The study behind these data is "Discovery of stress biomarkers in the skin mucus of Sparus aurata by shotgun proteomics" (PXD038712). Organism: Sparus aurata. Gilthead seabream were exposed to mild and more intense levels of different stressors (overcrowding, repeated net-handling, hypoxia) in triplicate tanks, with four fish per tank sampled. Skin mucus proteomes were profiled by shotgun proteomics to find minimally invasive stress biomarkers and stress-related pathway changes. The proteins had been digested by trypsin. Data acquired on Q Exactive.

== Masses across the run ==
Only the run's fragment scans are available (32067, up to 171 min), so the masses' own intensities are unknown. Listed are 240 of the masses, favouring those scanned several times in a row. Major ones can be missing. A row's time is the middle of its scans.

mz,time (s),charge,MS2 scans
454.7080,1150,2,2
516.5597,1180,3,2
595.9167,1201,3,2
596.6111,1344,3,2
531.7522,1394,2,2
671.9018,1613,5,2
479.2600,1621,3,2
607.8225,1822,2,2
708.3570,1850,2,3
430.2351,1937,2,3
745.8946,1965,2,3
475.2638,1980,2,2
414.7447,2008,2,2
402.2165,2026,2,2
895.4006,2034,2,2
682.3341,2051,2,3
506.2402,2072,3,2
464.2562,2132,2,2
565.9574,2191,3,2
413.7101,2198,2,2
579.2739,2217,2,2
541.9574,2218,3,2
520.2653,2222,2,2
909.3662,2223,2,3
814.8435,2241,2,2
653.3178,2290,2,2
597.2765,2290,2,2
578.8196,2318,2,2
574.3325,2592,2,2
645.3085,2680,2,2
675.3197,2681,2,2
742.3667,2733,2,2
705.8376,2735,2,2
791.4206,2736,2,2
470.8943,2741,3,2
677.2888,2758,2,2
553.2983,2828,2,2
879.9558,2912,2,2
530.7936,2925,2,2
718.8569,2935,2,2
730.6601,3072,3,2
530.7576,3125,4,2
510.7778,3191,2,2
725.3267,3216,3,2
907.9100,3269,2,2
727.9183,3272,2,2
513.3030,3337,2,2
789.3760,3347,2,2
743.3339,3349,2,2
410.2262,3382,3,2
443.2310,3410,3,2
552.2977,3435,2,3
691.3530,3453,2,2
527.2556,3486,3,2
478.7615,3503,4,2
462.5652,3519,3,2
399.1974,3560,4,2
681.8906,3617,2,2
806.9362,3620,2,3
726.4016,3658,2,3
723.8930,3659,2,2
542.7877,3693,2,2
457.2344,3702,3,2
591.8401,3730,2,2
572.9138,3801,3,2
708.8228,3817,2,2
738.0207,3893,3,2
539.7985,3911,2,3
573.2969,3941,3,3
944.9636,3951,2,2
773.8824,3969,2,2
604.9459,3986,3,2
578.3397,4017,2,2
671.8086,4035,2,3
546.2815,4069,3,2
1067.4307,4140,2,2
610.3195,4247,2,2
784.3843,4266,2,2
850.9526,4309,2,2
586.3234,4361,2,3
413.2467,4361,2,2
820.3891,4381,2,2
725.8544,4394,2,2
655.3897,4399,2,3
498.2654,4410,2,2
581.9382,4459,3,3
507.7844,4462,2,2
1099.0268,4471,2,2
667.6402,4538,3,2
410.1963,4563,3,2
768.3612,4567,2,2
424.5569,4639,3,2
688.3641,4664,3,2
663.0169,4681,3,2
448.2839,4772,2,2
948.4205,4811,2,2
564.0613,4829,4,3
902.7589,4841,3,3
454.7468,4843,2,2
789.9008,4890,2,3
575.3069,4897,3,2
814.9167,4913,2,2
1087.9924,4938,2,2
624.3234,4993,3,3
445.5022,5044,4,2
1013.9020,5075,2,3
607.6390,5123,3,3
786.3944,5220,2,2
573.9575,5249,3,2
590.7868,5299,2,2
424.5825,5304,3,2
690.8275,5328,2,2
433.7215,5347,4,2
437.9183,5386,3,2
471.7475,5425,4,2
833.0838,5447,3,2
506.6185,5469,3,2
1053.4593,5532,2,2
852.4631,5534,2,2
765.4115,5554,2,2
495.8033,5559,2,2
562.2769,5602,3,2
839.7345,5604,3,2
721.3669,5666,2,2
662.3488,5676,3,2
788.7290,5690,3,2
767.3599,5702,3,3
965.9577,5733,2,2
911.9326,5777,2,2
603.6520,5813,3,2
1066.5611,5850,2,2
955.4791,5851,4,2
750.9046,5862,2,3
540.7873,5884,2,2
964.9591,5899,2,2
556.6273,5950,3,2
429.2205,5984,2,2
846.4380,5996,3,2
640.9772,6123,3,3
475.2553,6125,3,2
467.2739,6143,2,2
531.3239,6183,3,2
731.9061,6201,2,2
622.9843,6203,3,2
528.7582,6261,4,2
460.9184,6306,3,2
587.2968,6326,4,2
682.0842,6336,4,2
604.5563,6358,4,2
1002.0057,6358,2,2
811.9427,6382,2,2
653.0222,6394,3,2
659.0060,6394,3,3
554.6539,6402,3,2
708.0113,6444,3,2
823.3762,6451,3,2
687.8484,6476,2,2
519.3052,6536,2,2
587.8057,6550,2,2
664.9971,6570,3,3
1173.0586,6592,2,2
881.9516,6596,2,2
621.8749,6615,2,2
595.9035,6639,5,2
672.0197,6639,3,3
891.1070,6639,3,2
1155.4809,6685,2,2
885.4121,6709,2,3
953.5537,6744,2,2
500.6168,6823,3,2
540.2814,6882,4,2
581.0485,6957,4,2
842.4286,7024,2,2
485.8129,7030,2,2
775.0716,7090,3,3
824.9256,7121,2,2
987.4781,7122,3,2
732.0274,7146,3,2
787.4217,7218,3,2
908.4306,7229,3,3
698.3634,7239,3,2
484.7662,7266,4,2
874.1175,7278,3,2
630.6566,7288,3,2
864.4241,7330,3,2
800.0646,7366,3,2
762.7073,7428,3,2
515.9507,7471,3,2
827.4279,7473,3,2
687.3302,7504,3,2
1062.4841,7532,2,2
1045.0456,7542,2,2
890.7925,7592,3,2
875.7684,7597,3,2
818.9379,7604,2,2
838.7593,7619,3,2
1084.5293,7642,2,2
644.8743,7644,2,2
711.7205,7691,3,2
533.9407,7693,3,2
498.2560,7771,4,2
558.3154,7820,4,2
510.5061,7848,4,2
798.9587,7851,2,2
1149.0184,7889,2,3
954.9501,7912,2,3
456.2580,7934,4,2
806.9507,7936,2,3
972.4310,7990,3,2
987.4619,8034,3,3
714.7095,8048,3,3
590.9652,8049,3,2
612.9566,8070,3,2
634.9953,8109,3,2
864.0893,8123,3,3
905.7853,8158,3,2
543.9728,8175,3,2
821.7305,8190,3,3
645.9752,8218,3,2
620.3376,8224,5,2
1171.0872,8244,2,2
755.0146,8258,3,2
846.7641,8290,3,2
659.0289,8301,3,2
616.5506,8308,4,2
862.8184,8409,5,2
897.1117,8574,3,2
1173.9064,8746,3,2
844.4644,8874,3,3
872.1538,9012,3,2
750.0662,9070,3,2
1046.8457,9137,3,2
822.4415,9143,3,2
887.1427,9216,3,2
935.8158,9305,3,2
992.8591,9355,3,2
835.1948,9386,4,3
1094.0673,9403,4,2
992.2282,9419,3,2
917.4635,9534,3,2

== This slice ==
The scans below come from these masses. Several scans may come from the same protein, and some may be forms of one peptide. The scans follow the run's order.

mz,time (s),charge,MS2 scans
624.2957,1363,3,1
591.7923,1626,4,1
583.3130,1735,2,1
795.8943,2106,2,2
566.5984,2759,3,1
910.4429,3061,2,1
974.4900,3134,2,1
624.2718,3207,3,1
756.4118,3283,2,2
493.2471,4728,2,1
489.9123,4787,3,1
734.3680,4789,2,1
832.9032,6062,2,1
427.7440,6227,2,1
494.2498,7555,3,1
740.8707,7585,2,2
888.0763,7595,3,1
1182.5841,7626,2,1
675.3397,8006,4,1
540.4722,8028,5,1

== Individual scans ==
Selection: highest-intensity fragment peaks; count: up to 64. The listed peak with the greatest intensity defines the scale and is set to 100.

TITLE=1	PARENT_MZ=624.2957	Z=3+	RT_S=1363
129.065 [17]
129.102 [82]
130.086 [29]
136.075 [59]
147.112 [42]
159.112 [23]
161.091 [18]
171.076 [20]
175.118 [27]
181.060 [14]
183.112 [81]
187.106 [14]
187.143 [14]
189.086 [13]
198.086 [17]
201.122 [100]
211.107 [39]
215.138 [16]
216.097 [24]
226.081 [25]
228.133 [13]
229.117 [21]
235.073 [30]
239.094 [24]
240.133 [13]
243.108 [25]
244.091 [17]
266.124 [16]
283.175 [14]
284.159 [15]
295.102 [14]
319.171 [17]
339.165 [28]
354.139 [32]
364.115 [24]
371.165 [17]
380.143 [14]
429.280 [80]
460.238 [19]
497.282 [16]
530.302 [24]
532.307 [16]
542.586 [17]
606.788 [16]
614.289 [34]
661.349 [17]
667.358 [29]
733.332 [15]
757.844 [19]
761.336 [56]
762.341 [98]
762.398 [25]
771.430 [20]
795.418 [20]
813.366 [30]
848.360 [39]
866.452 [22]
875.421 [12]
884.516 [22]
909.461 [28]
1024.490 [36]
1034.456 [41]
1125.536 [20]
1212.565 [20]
Candidate sequences:
- EVQSTNSTDFTEEQKK (prob. 99%)
Source protein: Axin interactor, dorsalization associated (AIDA, A0A671UEX9)
Annotated peaks:
129.102: y1-H2O
130.086: y1-NH3
147.112: y1
201.122: a2
211.107: b2-H2O
229.117: b2
339.165: b3-H2O
532.307: y4
606.788: y10²⁺
661.349: y5
757.844: y13²⁺
762.398: y6
813.366: y14-NH3²⁺
909.461: y7
1024.490: y8
1125.536: y9
1212.565: y10

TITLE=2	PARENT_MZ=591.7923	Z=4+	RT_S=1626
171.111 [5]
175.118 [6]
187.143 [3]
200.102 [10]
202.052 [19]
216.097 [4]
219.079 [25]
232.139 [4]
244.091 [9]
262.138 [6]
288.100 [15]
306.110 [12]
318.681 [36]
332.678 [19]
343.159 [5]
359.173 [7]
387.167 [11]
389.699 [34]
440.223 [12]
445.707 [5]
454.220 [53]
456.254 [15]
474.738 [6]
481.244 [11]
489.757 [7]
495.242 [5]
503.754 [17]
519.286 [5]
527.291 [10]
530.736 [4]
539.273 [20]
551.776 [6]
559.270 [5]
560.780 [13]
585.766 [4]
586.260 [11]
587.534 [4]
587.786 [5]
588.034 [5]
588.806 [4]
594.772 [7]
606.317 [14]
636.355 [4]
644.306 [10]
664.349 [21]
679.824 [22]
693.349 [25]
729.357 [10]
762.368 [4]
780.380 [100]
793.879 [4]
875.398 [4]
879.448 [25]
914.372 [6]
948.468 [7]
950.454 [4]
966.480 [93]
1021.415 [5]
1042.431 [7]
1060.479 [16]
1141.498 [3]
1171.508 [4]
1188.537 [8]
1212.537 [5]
Candidate sequences:
- AIRDAHNEVAVQGQC[Carbamidomethyl]RPEADK (prob. 99%)
Source protein: Ubiquitin carboxyl-terminal hydrolase (UCHL1, A0A671YXK2)
Annotated peaks:
262.138: y2
332.678: b6²⁺
343.159: int(NEV)
389.699: b7²⁺
445.707: b8-NH3²⁺
454.220: b8²⁺
456.254: b4
495.242: b9-NH3²⁺
503.754: b9²⁺
527.291: b5
539.273: b10²⁺
559.270: y5
585.766: y10-H2O²⁺
586.260: y10-NH3²⁺
587.534: precursor-NH3⁴⁺
587.786: precursor-NH3⁴⁺ M+1
588.034: precursor-NH3⁴⁺ M+2
588.806: b11²⁺
594.772: y10²⁺
636.355: a6
644.306: y11²⁺
664.349: b6
679.824: y12²⁺
729.357: y13²⁺
793.879: y14²⁺
875.398: y7
1060.479: y9
1171.508: y10-NH3
1188.537: y10
Further peaks fit a co-eluting peptide: AM[Oxidation]SVSSSSSGIR (2+, m/z 592.78): y1 175.118, b2 219.079, b3 306.110, y5 519.286, y6 606.317, y7 693.349, y8 780.380, y9 879.448, y10 966.480

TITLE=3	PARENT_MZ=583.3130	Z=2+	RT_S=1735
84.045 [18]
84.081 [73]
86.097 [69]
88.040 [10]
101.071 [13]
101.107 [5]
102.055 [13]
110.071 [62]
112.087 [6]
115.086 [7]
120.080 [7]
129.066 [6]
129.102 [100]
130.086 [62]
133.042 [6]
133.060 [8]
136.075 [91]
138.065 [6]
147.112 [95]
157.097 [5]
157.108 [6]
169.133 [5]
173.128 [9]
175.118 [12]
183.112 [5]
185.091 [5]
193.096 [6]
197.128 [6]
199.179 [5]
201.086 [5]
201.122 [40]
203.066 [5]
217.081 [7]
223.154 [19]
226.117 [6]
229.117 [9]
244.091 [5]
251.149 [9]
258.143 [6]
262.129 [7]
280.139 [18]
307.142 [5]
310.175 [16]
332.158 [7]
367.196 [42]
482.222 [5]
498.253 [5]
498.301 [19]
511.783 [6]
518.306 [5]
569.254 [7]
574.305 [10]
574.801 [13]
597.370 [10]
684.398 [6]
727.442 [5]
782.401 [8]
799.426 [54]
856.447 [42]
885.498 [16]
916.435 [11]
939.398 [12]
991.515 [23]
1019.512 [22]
Candidate sequences:
- RIVEVSDGYK (prob. 99%)
Source protein: UDP-glucose 6-dehydrogenase (UGDH, A0A671TG73)
Annotated peaks:
84.045: Imm-E-H2O
84.081: Imm-K-NH3
86.097: Imm-L/I
88.040: Imm-D
101.107: Imm-K
102.055: Imm-E
112.087: Imm-R-NH3
129.102: y1-H2O
130.086: y1-NH3
136.075: Imm-Y
147.112: y1
201.122: int(VE-CO)
203.066: int(SD)
229.117: int(VE)
310.175: y2
367.196: y3
482.222: y4
498.301: b4
569.254: y5
574.305: precursor-H2O²⁺
574.801: precursor-NH3²⁺
597.370: b5
684.398: b6
782.401: b7-NH3
799.426: b7
856.447: b8
991.515: a9
1019.512: b9

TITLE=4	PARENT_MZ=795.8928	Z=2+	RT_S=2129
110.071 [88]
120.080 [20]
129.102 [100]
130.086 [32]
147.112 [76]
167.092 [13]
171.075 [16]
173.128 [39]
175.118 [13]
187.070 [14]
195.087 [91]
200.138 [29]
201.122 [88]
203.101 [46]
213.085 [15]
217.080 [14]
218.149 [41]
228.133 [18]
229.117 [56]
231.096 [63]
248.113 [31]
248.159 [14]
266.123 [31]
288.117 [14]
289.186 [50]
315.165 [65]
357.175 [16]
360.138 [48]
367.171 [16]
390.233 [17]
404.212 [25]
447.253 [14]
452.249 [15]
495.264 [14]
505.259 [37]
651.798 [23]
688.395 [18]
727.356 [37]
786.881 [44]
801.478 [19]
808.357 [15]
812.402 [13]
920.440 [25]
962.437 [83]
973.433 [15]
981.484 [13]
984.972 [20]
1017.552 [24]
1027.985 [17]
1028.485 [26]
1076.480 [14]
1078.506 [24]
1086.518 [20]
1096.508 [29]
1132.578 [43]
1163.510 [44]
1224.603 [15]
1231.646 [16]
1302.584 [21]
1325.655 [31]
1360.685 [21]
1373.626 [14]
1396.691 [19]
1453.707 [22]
Candidate sequences:
- HGATKDESFITDAAK (prob. 99%)
Source protein: Ubiquitin carboxyl-terminal hydrolase (UCHL1, A0A671YXK2)
Annotated peaks:
110.071: Imm-H
120.080: Imm-F
129.102: y1-H2O
130.086: y1-NH3
147.112: y1
167.092: a2
187.070: int(DA)
195.087: b2
200.138: y2-H2O
201.122: y2-NH3
217.080: int(ES)
218.149: y2
248.113: b3-H2O
266.123: b3
288.117: int(TDA)
289.186: y3
367.171: b4
404.212: y4
495.264: b5
505.259: y5
651.798: b12²⁺
727.356: y14²⁺
786.881: precursor-H2O²⁺
808.357: b8-H2O
973.433: b9
981.484: y9
1078.506: y10-H2O
1086.518: b10
1096.508: y10
1224.603: y11
1302.584: b12
1325.655: y12
1373.626: b13
1396.691: y13
1453.707: y14

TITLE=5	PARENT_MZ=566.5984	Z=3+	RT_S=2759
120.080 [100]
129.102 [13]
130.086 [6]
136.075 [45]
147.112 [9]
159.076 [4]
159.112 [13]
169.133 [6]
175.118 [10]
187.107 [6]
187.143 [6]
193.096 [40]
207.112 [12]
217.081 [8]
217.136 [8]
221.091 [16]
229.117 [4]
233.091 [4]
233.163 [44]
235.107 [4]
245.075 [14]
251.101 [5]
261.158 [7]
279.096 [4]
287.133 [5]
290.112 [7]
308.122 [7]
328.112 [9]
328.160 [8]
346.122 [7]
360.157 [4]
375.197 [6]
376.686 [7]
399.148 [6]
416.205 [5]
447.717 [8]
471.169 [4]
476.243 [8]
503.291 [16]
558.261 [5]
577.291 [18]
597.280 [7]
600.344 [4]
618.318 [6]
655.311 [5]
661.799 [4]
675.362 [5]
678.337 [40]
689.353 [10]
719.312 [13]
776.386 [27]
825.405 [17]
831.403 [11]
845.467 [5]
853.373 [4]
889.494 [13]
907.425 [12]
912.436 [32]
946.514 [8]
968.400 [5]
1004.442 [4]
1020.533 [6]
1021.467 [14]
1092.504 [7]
Candidate sequences:
- FLDETANMSADERAK (prob. 99%)
Source protein: Ubiquitin carboxyl-terminal hydrolase (UCHL1, A0A671YXK2)
Annotated peaks:
120.080: Imm-F
129.102: y1-H2O
130.086: y1-NH3
147.112: y1
233.163: a2
261.158: b2
287.133: int(TAN)
328.112: int(DET-H2O)
346.122: int(DET)
503.291: y4
597.280: y11²⁺
618.318: y5
661.799: y12²⁺
689.353: y6
719.312: y13²⁺
776.386: y7
907.425: y8
1004.442: y9-NH3
1021.467: y9
1092.504: y10

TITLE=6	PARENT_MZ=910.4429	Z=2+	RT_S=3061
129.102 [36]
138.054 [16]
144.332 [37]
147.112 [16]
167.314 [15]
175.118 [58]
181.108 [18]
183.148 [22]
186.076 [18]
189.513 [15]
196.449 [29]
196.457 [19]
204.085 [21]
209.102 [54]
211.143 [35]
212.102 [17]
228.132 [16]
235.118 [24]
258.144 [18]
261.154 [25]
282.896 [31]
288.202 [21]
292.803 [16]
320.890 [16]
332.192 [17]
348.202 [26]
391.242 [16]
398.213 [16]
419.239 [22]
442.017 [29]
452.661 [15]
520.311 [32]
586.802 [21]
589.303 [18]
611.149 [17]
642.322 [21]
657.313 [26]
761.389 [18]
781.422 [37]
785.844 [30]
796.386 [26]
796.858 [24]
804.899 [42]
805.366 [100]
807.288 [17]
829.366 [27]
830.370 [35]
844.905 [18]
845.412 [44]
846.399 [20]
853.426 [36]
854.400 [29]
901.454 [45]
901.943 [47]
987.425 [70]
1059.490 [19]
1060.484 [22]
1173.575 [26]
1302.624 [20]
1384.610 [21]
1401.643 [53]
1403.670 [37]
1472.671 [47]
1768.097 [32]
Candidate sequences:
- LPHAGGEVSLSDMQHNK (prob. 99%)
Source protein: Cystatin-B (LOC115570104, A0A671WCN9)
Annotated peaks:
129.102: y1-H2O
147.112: y1
183.148: a2
211.143: b2
261.154: y2
348.202: b3
391.242: a4
398.213: y3
419.239: b4
657.313: y5
761.389: b8
796.858: y15-NH3²⁺
805.366: y15²⁺
1059.490: y9
1060.484: y9 M+1
1384.610: y13-NH3
1401.643: y13
1472.671: y14

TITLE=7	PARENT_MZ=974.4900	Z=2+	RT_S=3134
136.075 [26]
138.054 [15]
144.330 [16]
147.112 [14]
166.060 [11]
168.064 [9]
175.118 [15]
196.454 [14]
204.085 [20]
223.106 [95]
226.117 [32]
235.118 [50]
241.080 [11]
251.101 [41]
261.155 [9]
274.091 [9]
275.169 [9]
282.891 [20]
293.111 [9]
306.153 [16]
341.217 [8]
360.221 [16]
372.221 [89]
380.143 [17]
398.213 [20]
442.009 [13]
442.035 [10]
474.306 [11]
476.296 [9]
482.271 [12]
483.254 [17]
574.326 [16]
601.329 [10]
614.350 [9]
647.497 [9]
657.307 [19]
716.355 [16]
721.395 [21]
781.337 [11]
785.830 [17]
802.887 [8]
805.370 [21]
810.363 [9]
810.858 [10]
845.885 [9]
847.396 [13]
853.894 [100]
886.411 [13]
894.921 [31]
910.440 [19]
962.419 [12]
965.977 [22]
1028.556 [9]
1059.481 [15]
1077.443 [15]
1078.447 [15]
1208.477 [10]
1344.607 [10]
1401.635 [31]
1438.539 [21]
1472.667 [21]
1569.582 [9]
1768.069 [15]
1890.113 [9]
Relative to scan 6, the neutral mass is about 128.09 Da heavier. Recurring here: scan 6's y1, y2, y3, y5, y9, y13, y14 and y15²⁺. Shifted by that mass: that scan's b3 to 476.296 (b4 here).
Candidate sequences:
- KLPHAGGEVSLSDMQHNK (prob. 99%)
Source protein: Cystatin-B (LOC115570104, A0A671WCN9)
Annotated peaks:
147.112: y1
261.155: y2
306.153: int(PHA)
398.213: y3
476.296: b4
657.307: y5
805.370: y15²⁺
853.894: y16²⁺
910.440: y17²⁺
965.977: precursor-NH3²⁺
1059.481: y9
1344.607: y12
1401.635: y13
1472.667: y14
Further peaks fit a co-eluting peptide: SYEEDDMDDMDTQPQK (2+, m/z 973.87): b2 251.101, y2 275.169, y3 372.221, b3 380.143, y5 601.329, y6 716.355, y7 847.396, y8 962.419, y9 1077.443, y12 1438.539

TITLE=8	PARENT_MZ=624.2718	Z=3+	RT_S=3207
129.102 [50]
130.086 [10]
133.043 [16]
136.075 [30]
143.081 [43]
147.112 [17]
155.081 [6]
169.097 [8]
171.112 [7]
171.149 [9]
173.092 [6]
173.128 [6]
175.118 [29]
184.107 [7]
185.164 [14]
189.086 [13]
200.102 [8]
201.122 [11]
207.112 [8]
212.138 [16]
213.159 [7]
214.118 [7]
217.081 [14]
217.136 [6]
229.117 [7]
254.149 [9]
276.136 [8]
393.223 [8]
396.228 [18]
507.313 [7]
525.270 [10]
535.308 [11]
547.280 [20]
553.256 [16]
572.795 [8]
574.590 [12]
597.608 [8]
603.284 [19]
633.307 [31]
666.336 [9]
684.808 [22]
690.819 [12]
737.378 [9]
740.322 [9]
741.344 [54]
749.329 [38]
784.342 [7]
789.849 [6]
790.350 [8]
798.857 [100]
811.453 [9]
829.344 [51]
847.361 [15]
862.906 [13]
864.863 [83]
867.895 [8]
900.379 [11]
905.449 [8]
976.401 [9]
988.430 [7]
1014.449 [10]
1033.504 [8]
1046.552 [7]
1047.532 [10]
Candidate sequences:
- AAAC[Carbamidomethyl]EC[Carbamidomethyl]DREAALC[Carbamidomethyl]FAR (prob. 99%)
Source protein: Phospholipase A2 (LOC115581783, A0A671XF29)
Annotated peaks:
133.043: Imm-C(cam)
143.081: b2
175.118: y1
214.118: b3
393.223: y3
547.280: y9²⁺
553.256: y4
666.336: y5
684.808: y11²⁺
737.378: y6
740.322: y12-H2O²⁺
749.329: y12²⁺
829.344: y13²⁺
864.863: y14²⁺
900.379: y15²⁺

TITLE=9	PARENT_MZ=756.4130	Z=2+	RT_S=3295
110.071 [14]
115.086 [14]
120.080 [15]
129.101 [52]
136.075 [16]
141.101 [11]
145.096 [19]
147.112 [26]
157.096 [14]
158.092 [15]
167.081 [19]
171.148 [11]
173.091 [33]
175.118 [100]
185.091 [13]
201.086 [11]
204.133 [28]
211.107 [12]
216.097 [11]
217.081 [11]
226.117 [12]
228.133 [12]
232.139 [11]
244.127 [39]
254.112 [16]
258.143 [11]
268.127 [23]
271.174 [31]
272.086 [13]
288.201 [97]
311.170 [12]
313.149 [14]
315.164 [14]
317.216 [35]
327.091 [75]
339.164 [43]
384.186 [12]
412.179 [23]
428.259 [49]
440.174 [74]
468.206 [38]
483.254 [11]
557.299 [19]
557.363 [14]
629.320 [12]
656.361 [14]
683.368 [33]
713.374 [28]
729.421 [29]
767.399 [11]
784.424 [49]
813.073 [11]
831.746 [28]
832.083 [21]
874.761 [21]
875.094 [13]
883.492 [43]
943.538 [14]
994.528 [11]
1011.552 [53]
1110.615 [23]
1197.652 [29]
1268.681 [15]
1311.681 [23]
Candidate sequences:
- TAAASVQVQVEPVGR (prob. 99%)
Source protein: DnaJ homolog subfamily C member 2 (DNAJC2, A0A671YCL6)
Annotated peaks:
145.096: a2
158.092: y1-NH3
173.091: b2
175.118: y1
226.117: b3-H2O
232.139: y2
244.127: b3
258.143: int(ASV)
315.164: b4
384.186: b5-H2O
428.259: y4
483.254: b6-H2O
557.299: y5
629.320: b7
656.361: y6
767.399: y7-NH3
784.424: y7
883.492: y8
994.528: y9-NH3
1011.552: y9
1110.615: y10
1197.652: y11
1268.681: y12

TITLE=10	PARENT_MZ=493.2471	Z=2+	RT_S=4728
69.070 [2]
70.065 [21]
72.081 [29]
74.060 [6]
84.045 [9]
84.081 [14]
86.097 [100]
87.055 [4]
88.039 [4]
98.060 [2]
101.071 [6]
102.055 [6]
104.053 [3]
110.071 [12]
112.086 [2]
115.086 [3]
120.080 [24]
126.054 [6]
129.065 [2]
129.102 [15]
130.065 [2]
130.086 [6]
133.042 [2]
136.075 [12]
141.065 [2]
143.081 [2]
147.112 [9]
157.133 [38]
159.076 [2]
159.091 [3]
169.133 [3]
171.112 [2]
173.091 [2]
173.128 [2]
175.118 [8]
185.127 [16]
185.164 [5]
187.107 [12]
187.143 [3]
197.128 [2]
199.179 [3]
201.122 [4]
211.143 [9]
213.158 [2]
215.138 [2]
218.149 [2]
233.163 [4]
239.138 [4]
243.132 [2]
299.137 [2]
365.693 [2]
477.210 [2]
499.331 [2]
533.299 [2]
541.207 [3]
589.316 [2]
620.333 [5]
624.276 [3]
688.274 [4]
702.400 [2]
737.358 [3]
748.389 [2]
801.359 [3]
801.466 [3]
Candidate sequences:
- AILFC[Carbamidomethyl]M[Oxidation]SK (prob. 99%)
Source protein: Cofilin 1 (CFL1, A0A671TTS1)
Annotated peaks:
84.081: Imm-K-NH3
86.097: Imm-L/I
104.053: Imm-M
120.080: Imm-F
129.102: y1-H2O
130.086: y1-NH3
133.042: Imm-C(cam)
147.112: y1
157.133: a2
185.127: b2
477.210: y4-CH4SO
541.207: y4
624.276: y5-CH4SO
688.274: y5
737.358: y6-CH4SO
801.359: y6

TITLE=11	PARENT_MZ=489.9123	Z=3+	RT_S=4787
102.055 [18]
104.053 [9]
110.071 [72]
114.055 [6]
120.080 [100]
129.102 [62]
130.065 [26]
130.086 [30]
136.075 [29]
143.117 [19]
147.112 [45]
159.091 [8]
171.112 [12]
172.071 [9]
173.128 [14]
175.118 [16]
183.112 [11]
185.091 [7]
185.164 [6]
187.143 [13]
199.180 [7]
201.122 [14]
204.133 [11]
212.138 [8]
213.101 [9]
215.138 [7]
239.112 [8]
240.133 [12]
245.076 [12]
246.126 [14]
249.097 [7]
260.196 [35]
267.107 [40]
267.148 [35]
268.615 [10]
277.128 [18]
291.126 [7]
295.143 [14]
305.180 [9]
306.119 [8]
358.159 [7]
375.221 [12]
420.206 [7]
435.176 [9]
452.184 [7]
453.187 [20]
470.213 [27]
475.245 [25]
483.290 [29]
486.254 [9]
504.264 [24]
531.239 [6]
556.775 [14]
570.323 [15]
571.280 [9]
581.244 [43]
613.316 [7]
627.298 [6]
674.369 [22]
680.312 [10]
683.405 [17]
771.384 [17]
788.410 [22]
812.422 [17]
Candidate sequences:
- HEWQVNGLEDLK (prob. 99%)
Source protein: Cofilin 1 (CFL1, A0A671TTS1)
Annotated peaks:
102.055: Imm-E
110.071: Imm-H
129.102: y1-H2O
130.086: y1-NH3
147.112: y1
159.091: Imm-W
239.112: a2
249.097: b2-H2O
260.196: y2
267.107: b2
291.126: b4²⁺
358.159: int(LED)
375.221: y3
435.176: b3-H2O
453.187: b3
486.254: y4-H2O
504.264: y4
581.244: b4
674.369: y6
680.312: b5
771.384: y7-NH3
788.410: y7

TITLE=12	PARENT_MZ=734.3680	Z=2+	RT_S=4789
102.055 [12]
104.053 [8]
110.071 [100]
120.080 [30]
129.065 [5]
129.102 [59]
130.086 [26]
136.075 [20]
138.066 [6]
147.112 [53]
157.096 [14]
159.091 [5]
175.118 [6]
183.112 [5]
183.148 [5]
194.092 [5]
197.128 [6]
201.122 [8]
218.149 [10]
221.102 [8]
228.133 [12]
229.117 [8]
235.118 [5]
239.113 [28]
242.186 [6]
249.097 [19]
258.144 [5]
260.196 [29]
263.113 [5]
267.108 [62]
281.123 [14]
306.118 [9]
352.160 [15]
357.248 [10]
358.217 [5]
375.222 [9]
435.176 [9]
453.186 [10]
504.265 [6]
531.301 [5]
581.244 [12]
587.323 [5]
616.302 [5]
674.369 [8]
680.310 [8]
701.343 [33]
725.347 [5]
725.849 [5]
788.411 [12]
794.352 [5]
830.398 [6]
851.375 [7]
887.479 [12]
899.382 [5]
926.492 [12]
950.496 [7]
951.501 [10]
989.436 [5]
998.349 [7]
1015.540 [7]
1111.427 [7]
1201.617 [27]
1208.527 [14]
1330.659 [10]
Same neutral mass as scan 11, in a different charge state and at about the same time. Recurring here: scan 11's b4, b5, y1, y2, y3, y4, y6 and y7.
Candidate sequences:
- HEWQVNGLEDLK (prob. 99%)
Source protein: Cofilin 1 (CFL1, A0A671TTS1)
Annotated peaks:
102.055: Imm-E
110.071: Imm-H
129.102: y1-H2O
130.086: y1-NH3
147.112: y1
159.091: Imm-W
201.122: int(DL-CO)
228.133: int(QV)
229.117: int(DL)
239.113: a2
242.186: y2-H2O
249.097: b2-H2O
260.196: y2
267.108: b2
375.222: y3
435.176: b3-H2O
453.186: b3
504.265: y4
581.244: b4
674.369: y6
680.310: b5
725.849: precursor-NH3²⁺
788.411: y7
794.352: b6
851.375: b7
887.479: y8
1015.540: y9
1201.617: y10
1208.527: b10
1330.659: y11

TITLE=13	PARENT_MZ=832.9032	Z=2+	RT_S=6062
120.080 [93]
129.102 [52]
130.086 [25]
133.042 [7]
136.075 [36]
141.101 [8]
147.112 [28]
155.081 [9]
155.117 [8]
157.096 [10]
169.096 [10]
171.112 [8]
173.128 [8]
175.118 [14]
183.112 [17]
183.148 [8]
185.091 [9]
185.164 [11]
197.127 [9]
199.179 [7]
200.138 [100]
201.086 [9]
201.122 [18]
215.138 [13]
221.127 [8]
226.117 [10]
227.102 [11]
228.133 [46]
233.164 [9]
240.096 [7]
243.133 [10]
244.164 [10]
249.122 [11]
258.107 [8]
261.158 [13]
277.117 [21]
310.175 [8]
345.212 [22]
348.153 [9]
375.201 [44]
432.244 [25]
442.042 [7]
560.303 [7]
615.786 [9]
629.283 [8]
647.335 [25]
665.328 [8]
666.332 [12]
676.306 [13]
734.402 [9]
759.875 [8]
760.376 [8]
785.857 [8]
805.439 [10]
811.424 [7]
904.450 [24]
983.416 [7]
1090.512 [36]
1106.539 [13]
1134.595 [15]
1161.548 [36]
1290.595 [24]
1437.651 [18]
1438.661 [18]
Candidate sequences:
- NLFEAGEAWSQSPTK (prob. 99%)
Source protein: Non-muscle caldesmon-like (lsp1a, A0A671U8L8)
Annotated peaks:
120.080: Imm-F
129.102: y1-H2O
130.086: y1-NH3
147.112: y1
157.096: int(SP-CO)
185.091: int(SP)
200.138: a2
201.086: int(EA)
228.133: b2
233.164: int(LF-CO)
240.096: int(EAG-H2O)
249.122: int(FE-CO)
258.107: int(EAG)
261.158: int(LF)
277.117: int(FE)
345.212: y3
348.153: int(FEA)
375.201: b3
432.244: y4
560.303: y5
647.335: y6
904.450: y8
1090.512: y10
1161.548: y11
1290.595: y12
1437.651: y13
1438.661: y13 M+1

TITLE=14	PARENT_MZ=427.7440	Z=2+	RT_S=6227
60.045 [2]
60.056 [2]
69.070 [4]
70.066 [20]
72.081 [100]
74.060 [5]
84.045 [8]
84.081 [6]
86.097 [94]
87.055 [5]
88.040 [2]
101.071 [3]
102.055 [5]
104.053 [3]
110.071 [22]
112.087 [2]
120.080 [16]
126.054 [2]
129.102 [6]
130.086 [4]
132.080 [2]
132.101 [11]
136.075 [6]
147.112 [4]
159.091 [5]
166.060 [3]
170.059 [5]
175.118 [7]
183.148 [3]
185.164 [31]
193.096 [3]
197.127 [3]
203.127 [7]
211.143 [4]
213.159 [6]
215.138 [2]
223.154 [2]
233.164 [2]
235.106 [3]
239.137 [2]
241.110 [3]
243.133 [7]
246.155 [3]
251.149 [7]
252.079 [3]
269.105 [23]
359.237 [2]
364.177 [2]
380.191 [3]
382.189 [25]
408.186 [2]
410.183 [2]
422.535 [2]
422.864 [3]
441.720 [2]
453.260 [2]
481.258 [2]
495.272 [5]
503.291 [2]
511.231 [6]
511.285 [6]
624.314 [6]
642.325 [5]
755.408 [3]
Candidate sequences:
- VLMHLEL (prob. 99%)
Source protein: Anterior gradient 1 (agr1, A0A671VTW1)
Annotated peaks:
72.081: Imm-V
84.045: Imm-E-H2O
86.097: Imm-L/I
102.055: Imm-E
104.053: Imm-M
110.071: Imm-H
132.101: y1
185.164: a2
213.159: b2
223.154: int(HL-CO)
241.110: int(MH-CO)
243.133: y2-H2O
251.149: int(HL)
269.105: int(MH)
380.191: int(HLE)
382.189: int(LMH)
453.260: a4
481.258: b4
495.272: int(LMHL)
511.231: int(MHLE)
511.285: y4
624.314: y5-H2O
642.325: y5
755.408: y6

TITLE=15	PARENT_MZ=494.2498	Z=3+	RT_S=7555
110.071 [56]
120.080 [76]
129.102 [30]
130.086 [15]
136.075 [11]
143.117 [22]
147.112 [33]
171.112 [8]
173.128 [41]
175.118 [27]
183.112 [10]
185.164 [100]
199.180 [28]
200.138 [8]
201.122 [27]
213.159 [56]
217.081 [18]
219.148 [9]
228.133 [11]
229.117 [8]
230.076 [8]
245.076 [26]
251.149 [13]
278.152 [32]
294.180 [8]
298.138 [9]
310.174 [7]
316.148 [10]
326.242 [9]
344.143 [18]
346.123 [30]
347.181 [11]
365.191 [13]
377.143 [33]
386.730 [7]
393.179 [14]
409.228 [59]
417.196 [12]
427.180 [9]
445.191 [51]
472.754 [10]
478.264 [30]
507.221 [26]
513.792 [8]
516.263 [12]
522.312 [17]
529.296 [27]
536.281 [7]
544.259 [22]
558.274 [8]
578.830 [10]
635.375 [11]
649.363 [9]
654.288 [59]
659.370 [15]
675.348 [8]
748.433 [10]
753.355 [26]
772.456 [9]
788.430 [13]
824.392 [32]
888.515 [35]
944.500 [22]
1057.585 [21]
Candidate sequences:
- VTDEVIAVFNDMK (prob. 99%)
Source protein: Cofilin 1 (CFL1, A0A671TTS1)
Annotated peaks:
120.080: Imm-F
129.102: y1-H2O
130.086: y1-NH3
147.112: y1
173.128: a2
183.112: b2-H2O
201.122: b2
278.152: y2
298.138: b3-H2O
316.148: b3
344.143: int(DEV)
346.123: int(TDE)
377.143: int(FND)
393.179: y3
417.196: a4
427.180: b4-H2O
445.191: b4
507.221: y4
516.263: a5
544.259: b5
654.288: y5
753.355: y6
824.392: y7
Further peaks fit a co-eluting peptide: LVLVLGDLHIPHR (3+, m/z 494.64): y1 175.118, b2 213.159, b3 326.242, y3 409.228, y4 522.312, y5 659.370, y6 772.456, y8 944.500, y9 1057.585

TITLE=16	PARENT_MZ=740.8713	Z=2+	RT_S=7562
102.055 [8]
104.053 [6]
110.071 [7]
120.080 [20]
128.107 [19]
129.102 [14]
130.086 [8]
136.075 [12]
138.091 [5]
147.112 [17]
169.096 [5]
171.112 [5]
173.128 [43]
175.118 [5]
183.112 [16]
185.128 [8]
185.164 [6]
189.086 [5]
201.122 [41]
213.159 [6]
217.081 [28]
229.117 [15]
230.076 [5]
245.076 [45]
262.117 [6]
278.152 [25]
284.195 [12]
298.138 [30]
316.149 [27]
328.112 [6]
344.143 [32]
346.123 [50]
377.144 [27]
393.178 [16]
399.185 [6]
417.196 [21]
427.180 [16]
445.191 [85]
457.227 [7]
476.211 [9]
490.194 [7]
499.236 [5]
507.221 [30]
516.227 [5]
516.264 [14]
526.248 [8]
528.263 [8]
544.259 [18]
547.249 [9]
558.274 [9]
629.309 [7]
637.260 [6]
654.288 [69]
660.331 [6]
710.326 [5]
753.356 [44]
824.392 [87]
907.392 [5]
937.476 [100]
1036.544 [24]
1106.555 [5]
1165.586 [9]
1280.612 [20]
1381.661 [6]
Same neutral mass as scan 15, at another charge and at about the same time. Shared peaks include scan 15's b5, y1, y2, y3, y4, y5, y6 and y7.
Candidate sequences:
- VTDEVIAVFNDMK (prob. 99%)
Source protein: Cofilin 1 (CFL1, A0A671TTS1)
Annotated peaks:
102.055: Imm-E
104.053: Imm-M
120.080: Imm-F
129.102: y1-H2O
130.086: y1-NH3
147.112: y1
171.112: int(AV)
173.128: a2
183.112: b2-H2O
185.128: int(IA)
185.164: int(VI-CO)
189.086: int(TD-CO)
201.122: b2
213.159: int(VI)
217.081: int(TD)
229.117: int(EV)
230.076: int(ND)
245.076: int(DE)
262.117: int(FN)
278.152: y2
284.195: int(VIA)
298.138: b3-H2O
316.149: b3
328.112: int(TDE-H2O)
344.143: int(DEV)
346.123: int(TDE)
377.144: int(FND)
393.178: y3
417.196: a4
427.180: b4-H2O
445.191: b4
457.227: int(DEVI)
476.211: int(VFND)
490.194: y4-NH3
507.221: y4
516.264: a5
526.248: b5-H2O
544.259: b5
637.260: y5-NH3
654.288: y5
753.356: y6
824.392: y7
937.476: y8
1036.544: y9
1165.586: y10
1280.612: y11
1381.661: y12

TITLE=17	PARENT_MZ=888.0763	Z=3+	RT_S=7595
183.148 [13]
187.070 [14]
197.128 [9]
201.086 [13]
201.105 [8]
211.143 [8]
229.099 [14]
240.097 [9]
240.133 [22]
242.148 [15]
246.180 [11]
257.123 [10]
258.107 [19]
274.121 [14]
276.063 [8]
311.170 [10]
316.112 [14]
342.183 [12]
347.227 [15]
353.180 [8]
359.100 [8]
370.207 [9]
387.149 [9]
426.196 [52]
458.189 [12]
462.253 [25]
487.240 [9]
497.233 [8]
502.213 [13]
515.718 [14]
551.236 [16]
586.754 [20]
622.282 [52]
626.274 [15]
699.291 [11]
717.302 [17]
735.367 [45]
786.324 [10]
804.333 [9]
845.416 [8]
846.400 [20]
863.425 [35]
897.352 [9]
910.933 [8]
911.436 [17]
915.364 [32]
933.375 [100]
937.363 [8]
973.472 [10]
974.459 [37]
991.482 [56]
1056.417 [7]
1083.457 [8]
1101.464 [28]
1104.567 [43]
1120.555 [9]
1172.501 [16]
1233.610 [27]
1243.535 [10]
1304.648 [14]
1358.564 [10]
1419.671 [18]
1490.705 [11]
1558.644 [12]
Candidate sequences:
- PMLC[Carbamidomethyl]GGTSEPAAADAEIQQLC[Carbamidomethyl]DTVK (prob. 99%)
Source protein: Cystatin-B (LOC115570104, A0A671WCN9)
Annotated peaks:
187.070: int(AD)
201.086: int(AE)
201.105: a2
229.099: b2
240.133: int(PAA)
242.148: int(IQ)
246.180: y2
257.123: int(QQ)
258.107: int(AAD)
274.121: int(LC[Carbamidomethyl])
276.063: int(C[Carbamidomethyl]D)
311.170: int(PAAA)
316.112: int(DAE)
342.183: b3
347.227: y3
370.207: int(IQQ)
387.149: int(ADAE)
426.196: int(PAAAD)
462.253: y4
487.240: y8-H2O²⁺
497.233: int(PAAADA)
502.213: b4
622.282: y5
699.291: b7-H2O
717.302: b7
735.367: y6
786.324: b8-H2O
804.333: b8
845.416: y7-H2O
846.400: y7-NH3
863.425: y7
915.364: b9-H2O
933.375: b9
974.459: y8-NH3
991.482: y8
1083.457: b11-H2O
1101.464: b11
1104.567: y9
1172.501: b12
1233.610: y10
1243.535: b13
1304.648: y11
1358.564: b14
1419.671: y12
1490.705: y13
1558.644: b16

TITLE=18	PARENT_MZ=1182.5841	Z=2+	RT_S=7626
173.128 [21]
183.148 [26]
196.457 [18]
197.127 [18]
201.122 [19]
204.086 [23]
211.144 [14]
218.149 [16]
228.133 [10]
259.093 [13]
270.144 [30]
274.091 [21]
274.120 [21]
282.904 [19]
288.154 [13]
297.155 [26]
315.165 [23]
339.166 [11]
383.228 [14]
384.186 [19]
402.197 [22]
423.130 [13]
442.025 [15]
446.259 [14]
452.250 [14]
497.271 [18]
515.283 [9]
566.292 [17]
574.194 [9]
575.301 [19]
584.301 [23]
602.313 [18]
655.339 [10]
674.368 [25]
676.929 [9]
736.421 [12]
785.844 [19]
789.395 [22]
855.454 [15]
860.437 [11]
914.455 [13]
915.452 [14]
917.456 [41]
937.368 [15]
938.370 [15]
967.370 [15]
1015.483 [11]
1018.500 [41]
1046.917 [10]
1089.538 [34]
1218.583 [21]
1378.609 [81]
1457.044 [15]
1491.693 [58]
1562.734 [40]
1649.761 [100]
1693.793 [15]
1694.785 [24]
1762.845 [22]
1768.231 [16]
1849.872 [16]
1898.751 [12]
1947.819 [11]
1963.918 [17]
Candidate sequences:
- ISSINSISALC[Carbamidomethyl]EATGADVEEVAK (prob. 99%)
Source protein: UDP-glucose 6-dehydrogenase (UGDH, A0A671TG73)
Annotated peaks:
173.128: a2
201.122: b2
218.149: y2
228.133: int(IN)
259.093: int(EE)
270.144: b3-H2O
274.120: int(LC[Carbamidomethyl])
288.154: b3
297.155: int(SIN-H2O)
315.165: int(SIN)
383.228: b4-H2O
402.197: int(SSIN)
446.259: y4
497.271: b5-H2O
515.283: b5
575.301: y5
584.301: b6-H2O
602.313: b6
674.368: y6
789.395: y7
855.454: b9-H2O
860.437: y8
917.456: y9
1018.500: y10
1089.538: y11
1218.583: y12
1378.609: y13
1491.693: y14
1562.734: y15
1649.761: y16
1762.845: y17
1849.872: y18
1963.918: y19

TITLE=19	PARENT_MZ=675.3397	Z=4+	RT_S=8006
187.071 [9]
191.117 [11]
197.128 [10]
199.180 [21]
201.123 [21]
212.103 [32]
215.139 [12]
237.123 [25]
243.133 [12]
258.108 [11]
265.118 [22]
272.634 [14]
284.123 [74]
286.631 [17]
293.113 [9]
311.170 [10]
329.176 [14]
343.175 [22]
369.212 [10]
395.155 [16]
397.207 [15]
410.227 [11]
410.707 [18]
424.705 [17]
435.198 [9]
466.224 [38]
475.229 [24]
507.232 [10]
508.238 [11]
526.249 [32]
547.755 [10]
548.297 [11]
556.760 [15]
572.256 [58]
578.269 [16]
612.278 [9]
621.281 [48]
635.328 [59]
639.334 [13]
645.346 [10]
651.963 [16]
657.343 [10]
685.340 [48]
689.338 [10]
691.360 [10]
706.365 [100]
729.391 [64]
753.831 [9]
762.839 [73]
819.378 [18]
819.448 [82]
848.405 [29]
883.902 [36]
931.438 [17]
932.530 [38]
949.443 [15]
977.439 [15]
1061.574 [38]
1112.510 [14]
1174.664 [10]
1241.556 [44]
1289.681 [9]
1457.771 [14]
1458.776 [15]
Candidate sequences:
- YRDHLYTYEPADIEILASNMRK (prob. 99%)
Source protein: Anterior gradient 1 (agr1, A0A671VTW1)
Annotated peaks:
187.071: int(AD)
215.139: int(IE-CO)
237.123: int(YT-CO)
243.133: int(IE)
265.118: int(YT)
284.123: int(PAD)
286.631: b4²⁺
293.113: int(YE)
343.175: b5²⁺
397.207: int(PADI)
410.227: y7²⁺
424.705: b6²⁺
435.198: b3
466.224: b7-H2O²⁺
475.229: b7²⁺
526.249: int(PADIE)
547.755: b8-H2O²⁺
548.297: y4
556.760: b8²⁺
572.256: b4
612.278: b9-H2O²⁺
621.281: b9²⁺
635.328: y5
639.334: int(PADIEI)
645.346: y11²⁺
657.343: a5
685.340: b5
689.338: y6-NH3
706.365: y6
729.391: y13²⁺
753.831: b12-H2O²⁺
762.839: b12²⁺
819.378: b13²⁺
819.448: y7
848.405: b6
883.902: b14²⁺
931.438: b7-H2O
932.530: y8
949.443: b7
1061.574: y9
1112.510: b8
1174.664: y10
1241.556: b9
1289.681: y11
1457.771: y13
1458.776: y13 M+1

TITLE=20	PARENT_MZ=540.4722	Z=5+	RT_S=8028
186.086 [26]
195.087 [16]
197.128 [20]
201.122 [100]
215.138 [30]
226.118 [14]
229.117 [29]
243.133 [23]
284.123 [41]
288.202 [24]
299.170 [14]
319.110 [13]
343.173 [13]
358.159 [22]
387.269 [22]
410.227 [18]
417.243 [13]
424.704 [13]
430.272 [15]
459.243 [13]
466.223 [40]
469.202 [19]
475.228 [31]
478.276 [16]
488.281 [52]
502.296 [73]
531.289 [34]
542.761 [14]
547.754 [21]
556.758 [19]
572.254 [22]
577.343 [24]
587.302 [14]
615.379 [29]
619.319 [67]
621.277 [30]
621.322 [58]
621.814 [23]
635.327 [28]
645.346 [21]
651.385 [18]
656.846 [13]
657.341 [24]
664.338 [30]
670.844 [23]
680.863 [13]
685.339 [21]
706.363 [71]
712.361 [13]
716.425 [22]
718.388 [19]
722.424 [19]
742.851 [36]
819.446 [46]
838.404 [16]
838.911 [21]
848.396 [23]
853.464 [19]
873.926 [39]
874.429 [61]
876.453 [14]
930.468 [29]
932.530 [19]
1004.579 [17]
Same neutral mass as scan 19, at another charge and at about the same time. The peaks in common include that scan's b8²⁺, b9²⁺, y5, y6, y7, y7²⁺, y8 and y11²⁺.
Candidate sequences:
- YRDHLYTYEPADIEILASNMRK (prob. 99%)
Source protein: Anterior gradient 1 (agr1, A0A671VTW1)
Annotated peaks:
229.117: b5³⁺
284.123: int(PAD)
343.173: b5²⁺
358.159: int(DIE)
410.227: y7²⁺
424.704: b6²⁺
466.223: b7-H2O²⁺
475.228: b7²⁺
531.289: y9²⁺
547.754: b8-H2O²⁺
556.758: b8²⁺
572.254: b4
621.277: b9²⁺
635.327: y5
645.346: y11²⁺
657.341: a5
680.863: y12²⁺
685.339: b5
706.363: y6
819.446: y7
848.396: b6
932.530: y8

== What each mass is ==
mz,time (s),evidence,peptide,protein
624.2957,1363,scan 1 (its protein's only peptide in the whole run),EVQSTNSTDFTEEQKK,AIDA (rests on one peptide)
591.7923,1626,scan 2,AIRDAHNEVAVQGQC[Carbamidomethyl]RPEADK,UCHL1
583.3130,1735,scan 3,RIVEVSDGYK,UGDH
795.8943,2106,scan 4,HGATKDESFITDAAK,UCHL1
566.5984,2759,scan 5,FLDETANMSADERAK,UCHL1
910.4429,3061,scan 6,LPHAGGEVSLSDMQHNK,Cystatin-B (A0A671WCN9)
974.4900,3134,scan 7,KLPHAGGEVSLSDMQHNK,Cystatin-B (A0A671WCN9)
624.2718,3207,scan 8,AAAC[Carbamidomethyl]EC[Carbamidomethyl]DREAALC[Carbamidomethyl]FAR,Phospholipase A2 (A0A671XF29)
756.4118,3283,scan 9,TAAASVQVQVEPVGR,DNAJC2
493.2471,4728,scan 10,AILFC[Carbamidomethyl]M[Oxidation]SK,CFL1
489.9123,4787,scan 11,HEWQVNGLEDLK,CFL1
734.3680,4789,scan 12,HEWQVNGLEDLK,CFL1
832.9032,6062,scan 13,NLFEAGEAWSQSPTK,lsp1a
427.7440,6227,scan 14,VLMHLEL,agr1
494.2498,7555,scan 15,VTDEVIAVFNDMK,CFL1
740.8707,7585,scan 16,VTDEVIAVFNDMK,CFL1
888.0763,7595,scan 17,PMLC[Carbamidomethyl]GGTSEPAAADAEIQQLC[Carbamidomethyl]DTVK,Cystatin-B (A0A671WCN9)
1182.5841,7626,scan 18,ISSINSISALC[Carbamidomethyl]EATGADVEEVAK,UGDH
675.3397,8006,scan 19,YRDHLYTYEPADIEILASNMRK,agr1
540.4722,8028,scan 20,YRDHLYTYEPADIEILASNMRK,agr1

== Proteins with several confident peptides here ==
- Scans 2, 4 and 5: 3 peptides of Ubiquitin carboxyl-terminal hydrolase (UCHL1, A0A671YXK2). These scans cover residues 114-128, 135-155 and 183-197 of its 220 residues.
- Scans 3 and 18: 2 peptides of UDP-glucose 6-dehydrogenase (UGDH, A0A671TG73). These scans cover residues 115-124 and 231-253 of its 496 residues.
- Scans 6, 7 and 17: 3 peptides of Cystatin-B (LOC115570104, A0A671WCN9). These scans cover residues 2-26 and 74-91 of its 100 residues.
- Scans 10, 11, 12, 15 and 16: 3 peptides of Cofilin 1 (CFL1, A0A671TTS1). These scans cover residues 61-73, 90-97 and 188-199 of its 221 residues.
- Scans 14, 19 and 20: 2 peptides of Anterior gradient 1 (agr1, A0A671VTW1). These scans cover residues 135-156 and 159-165 of its 165 residues.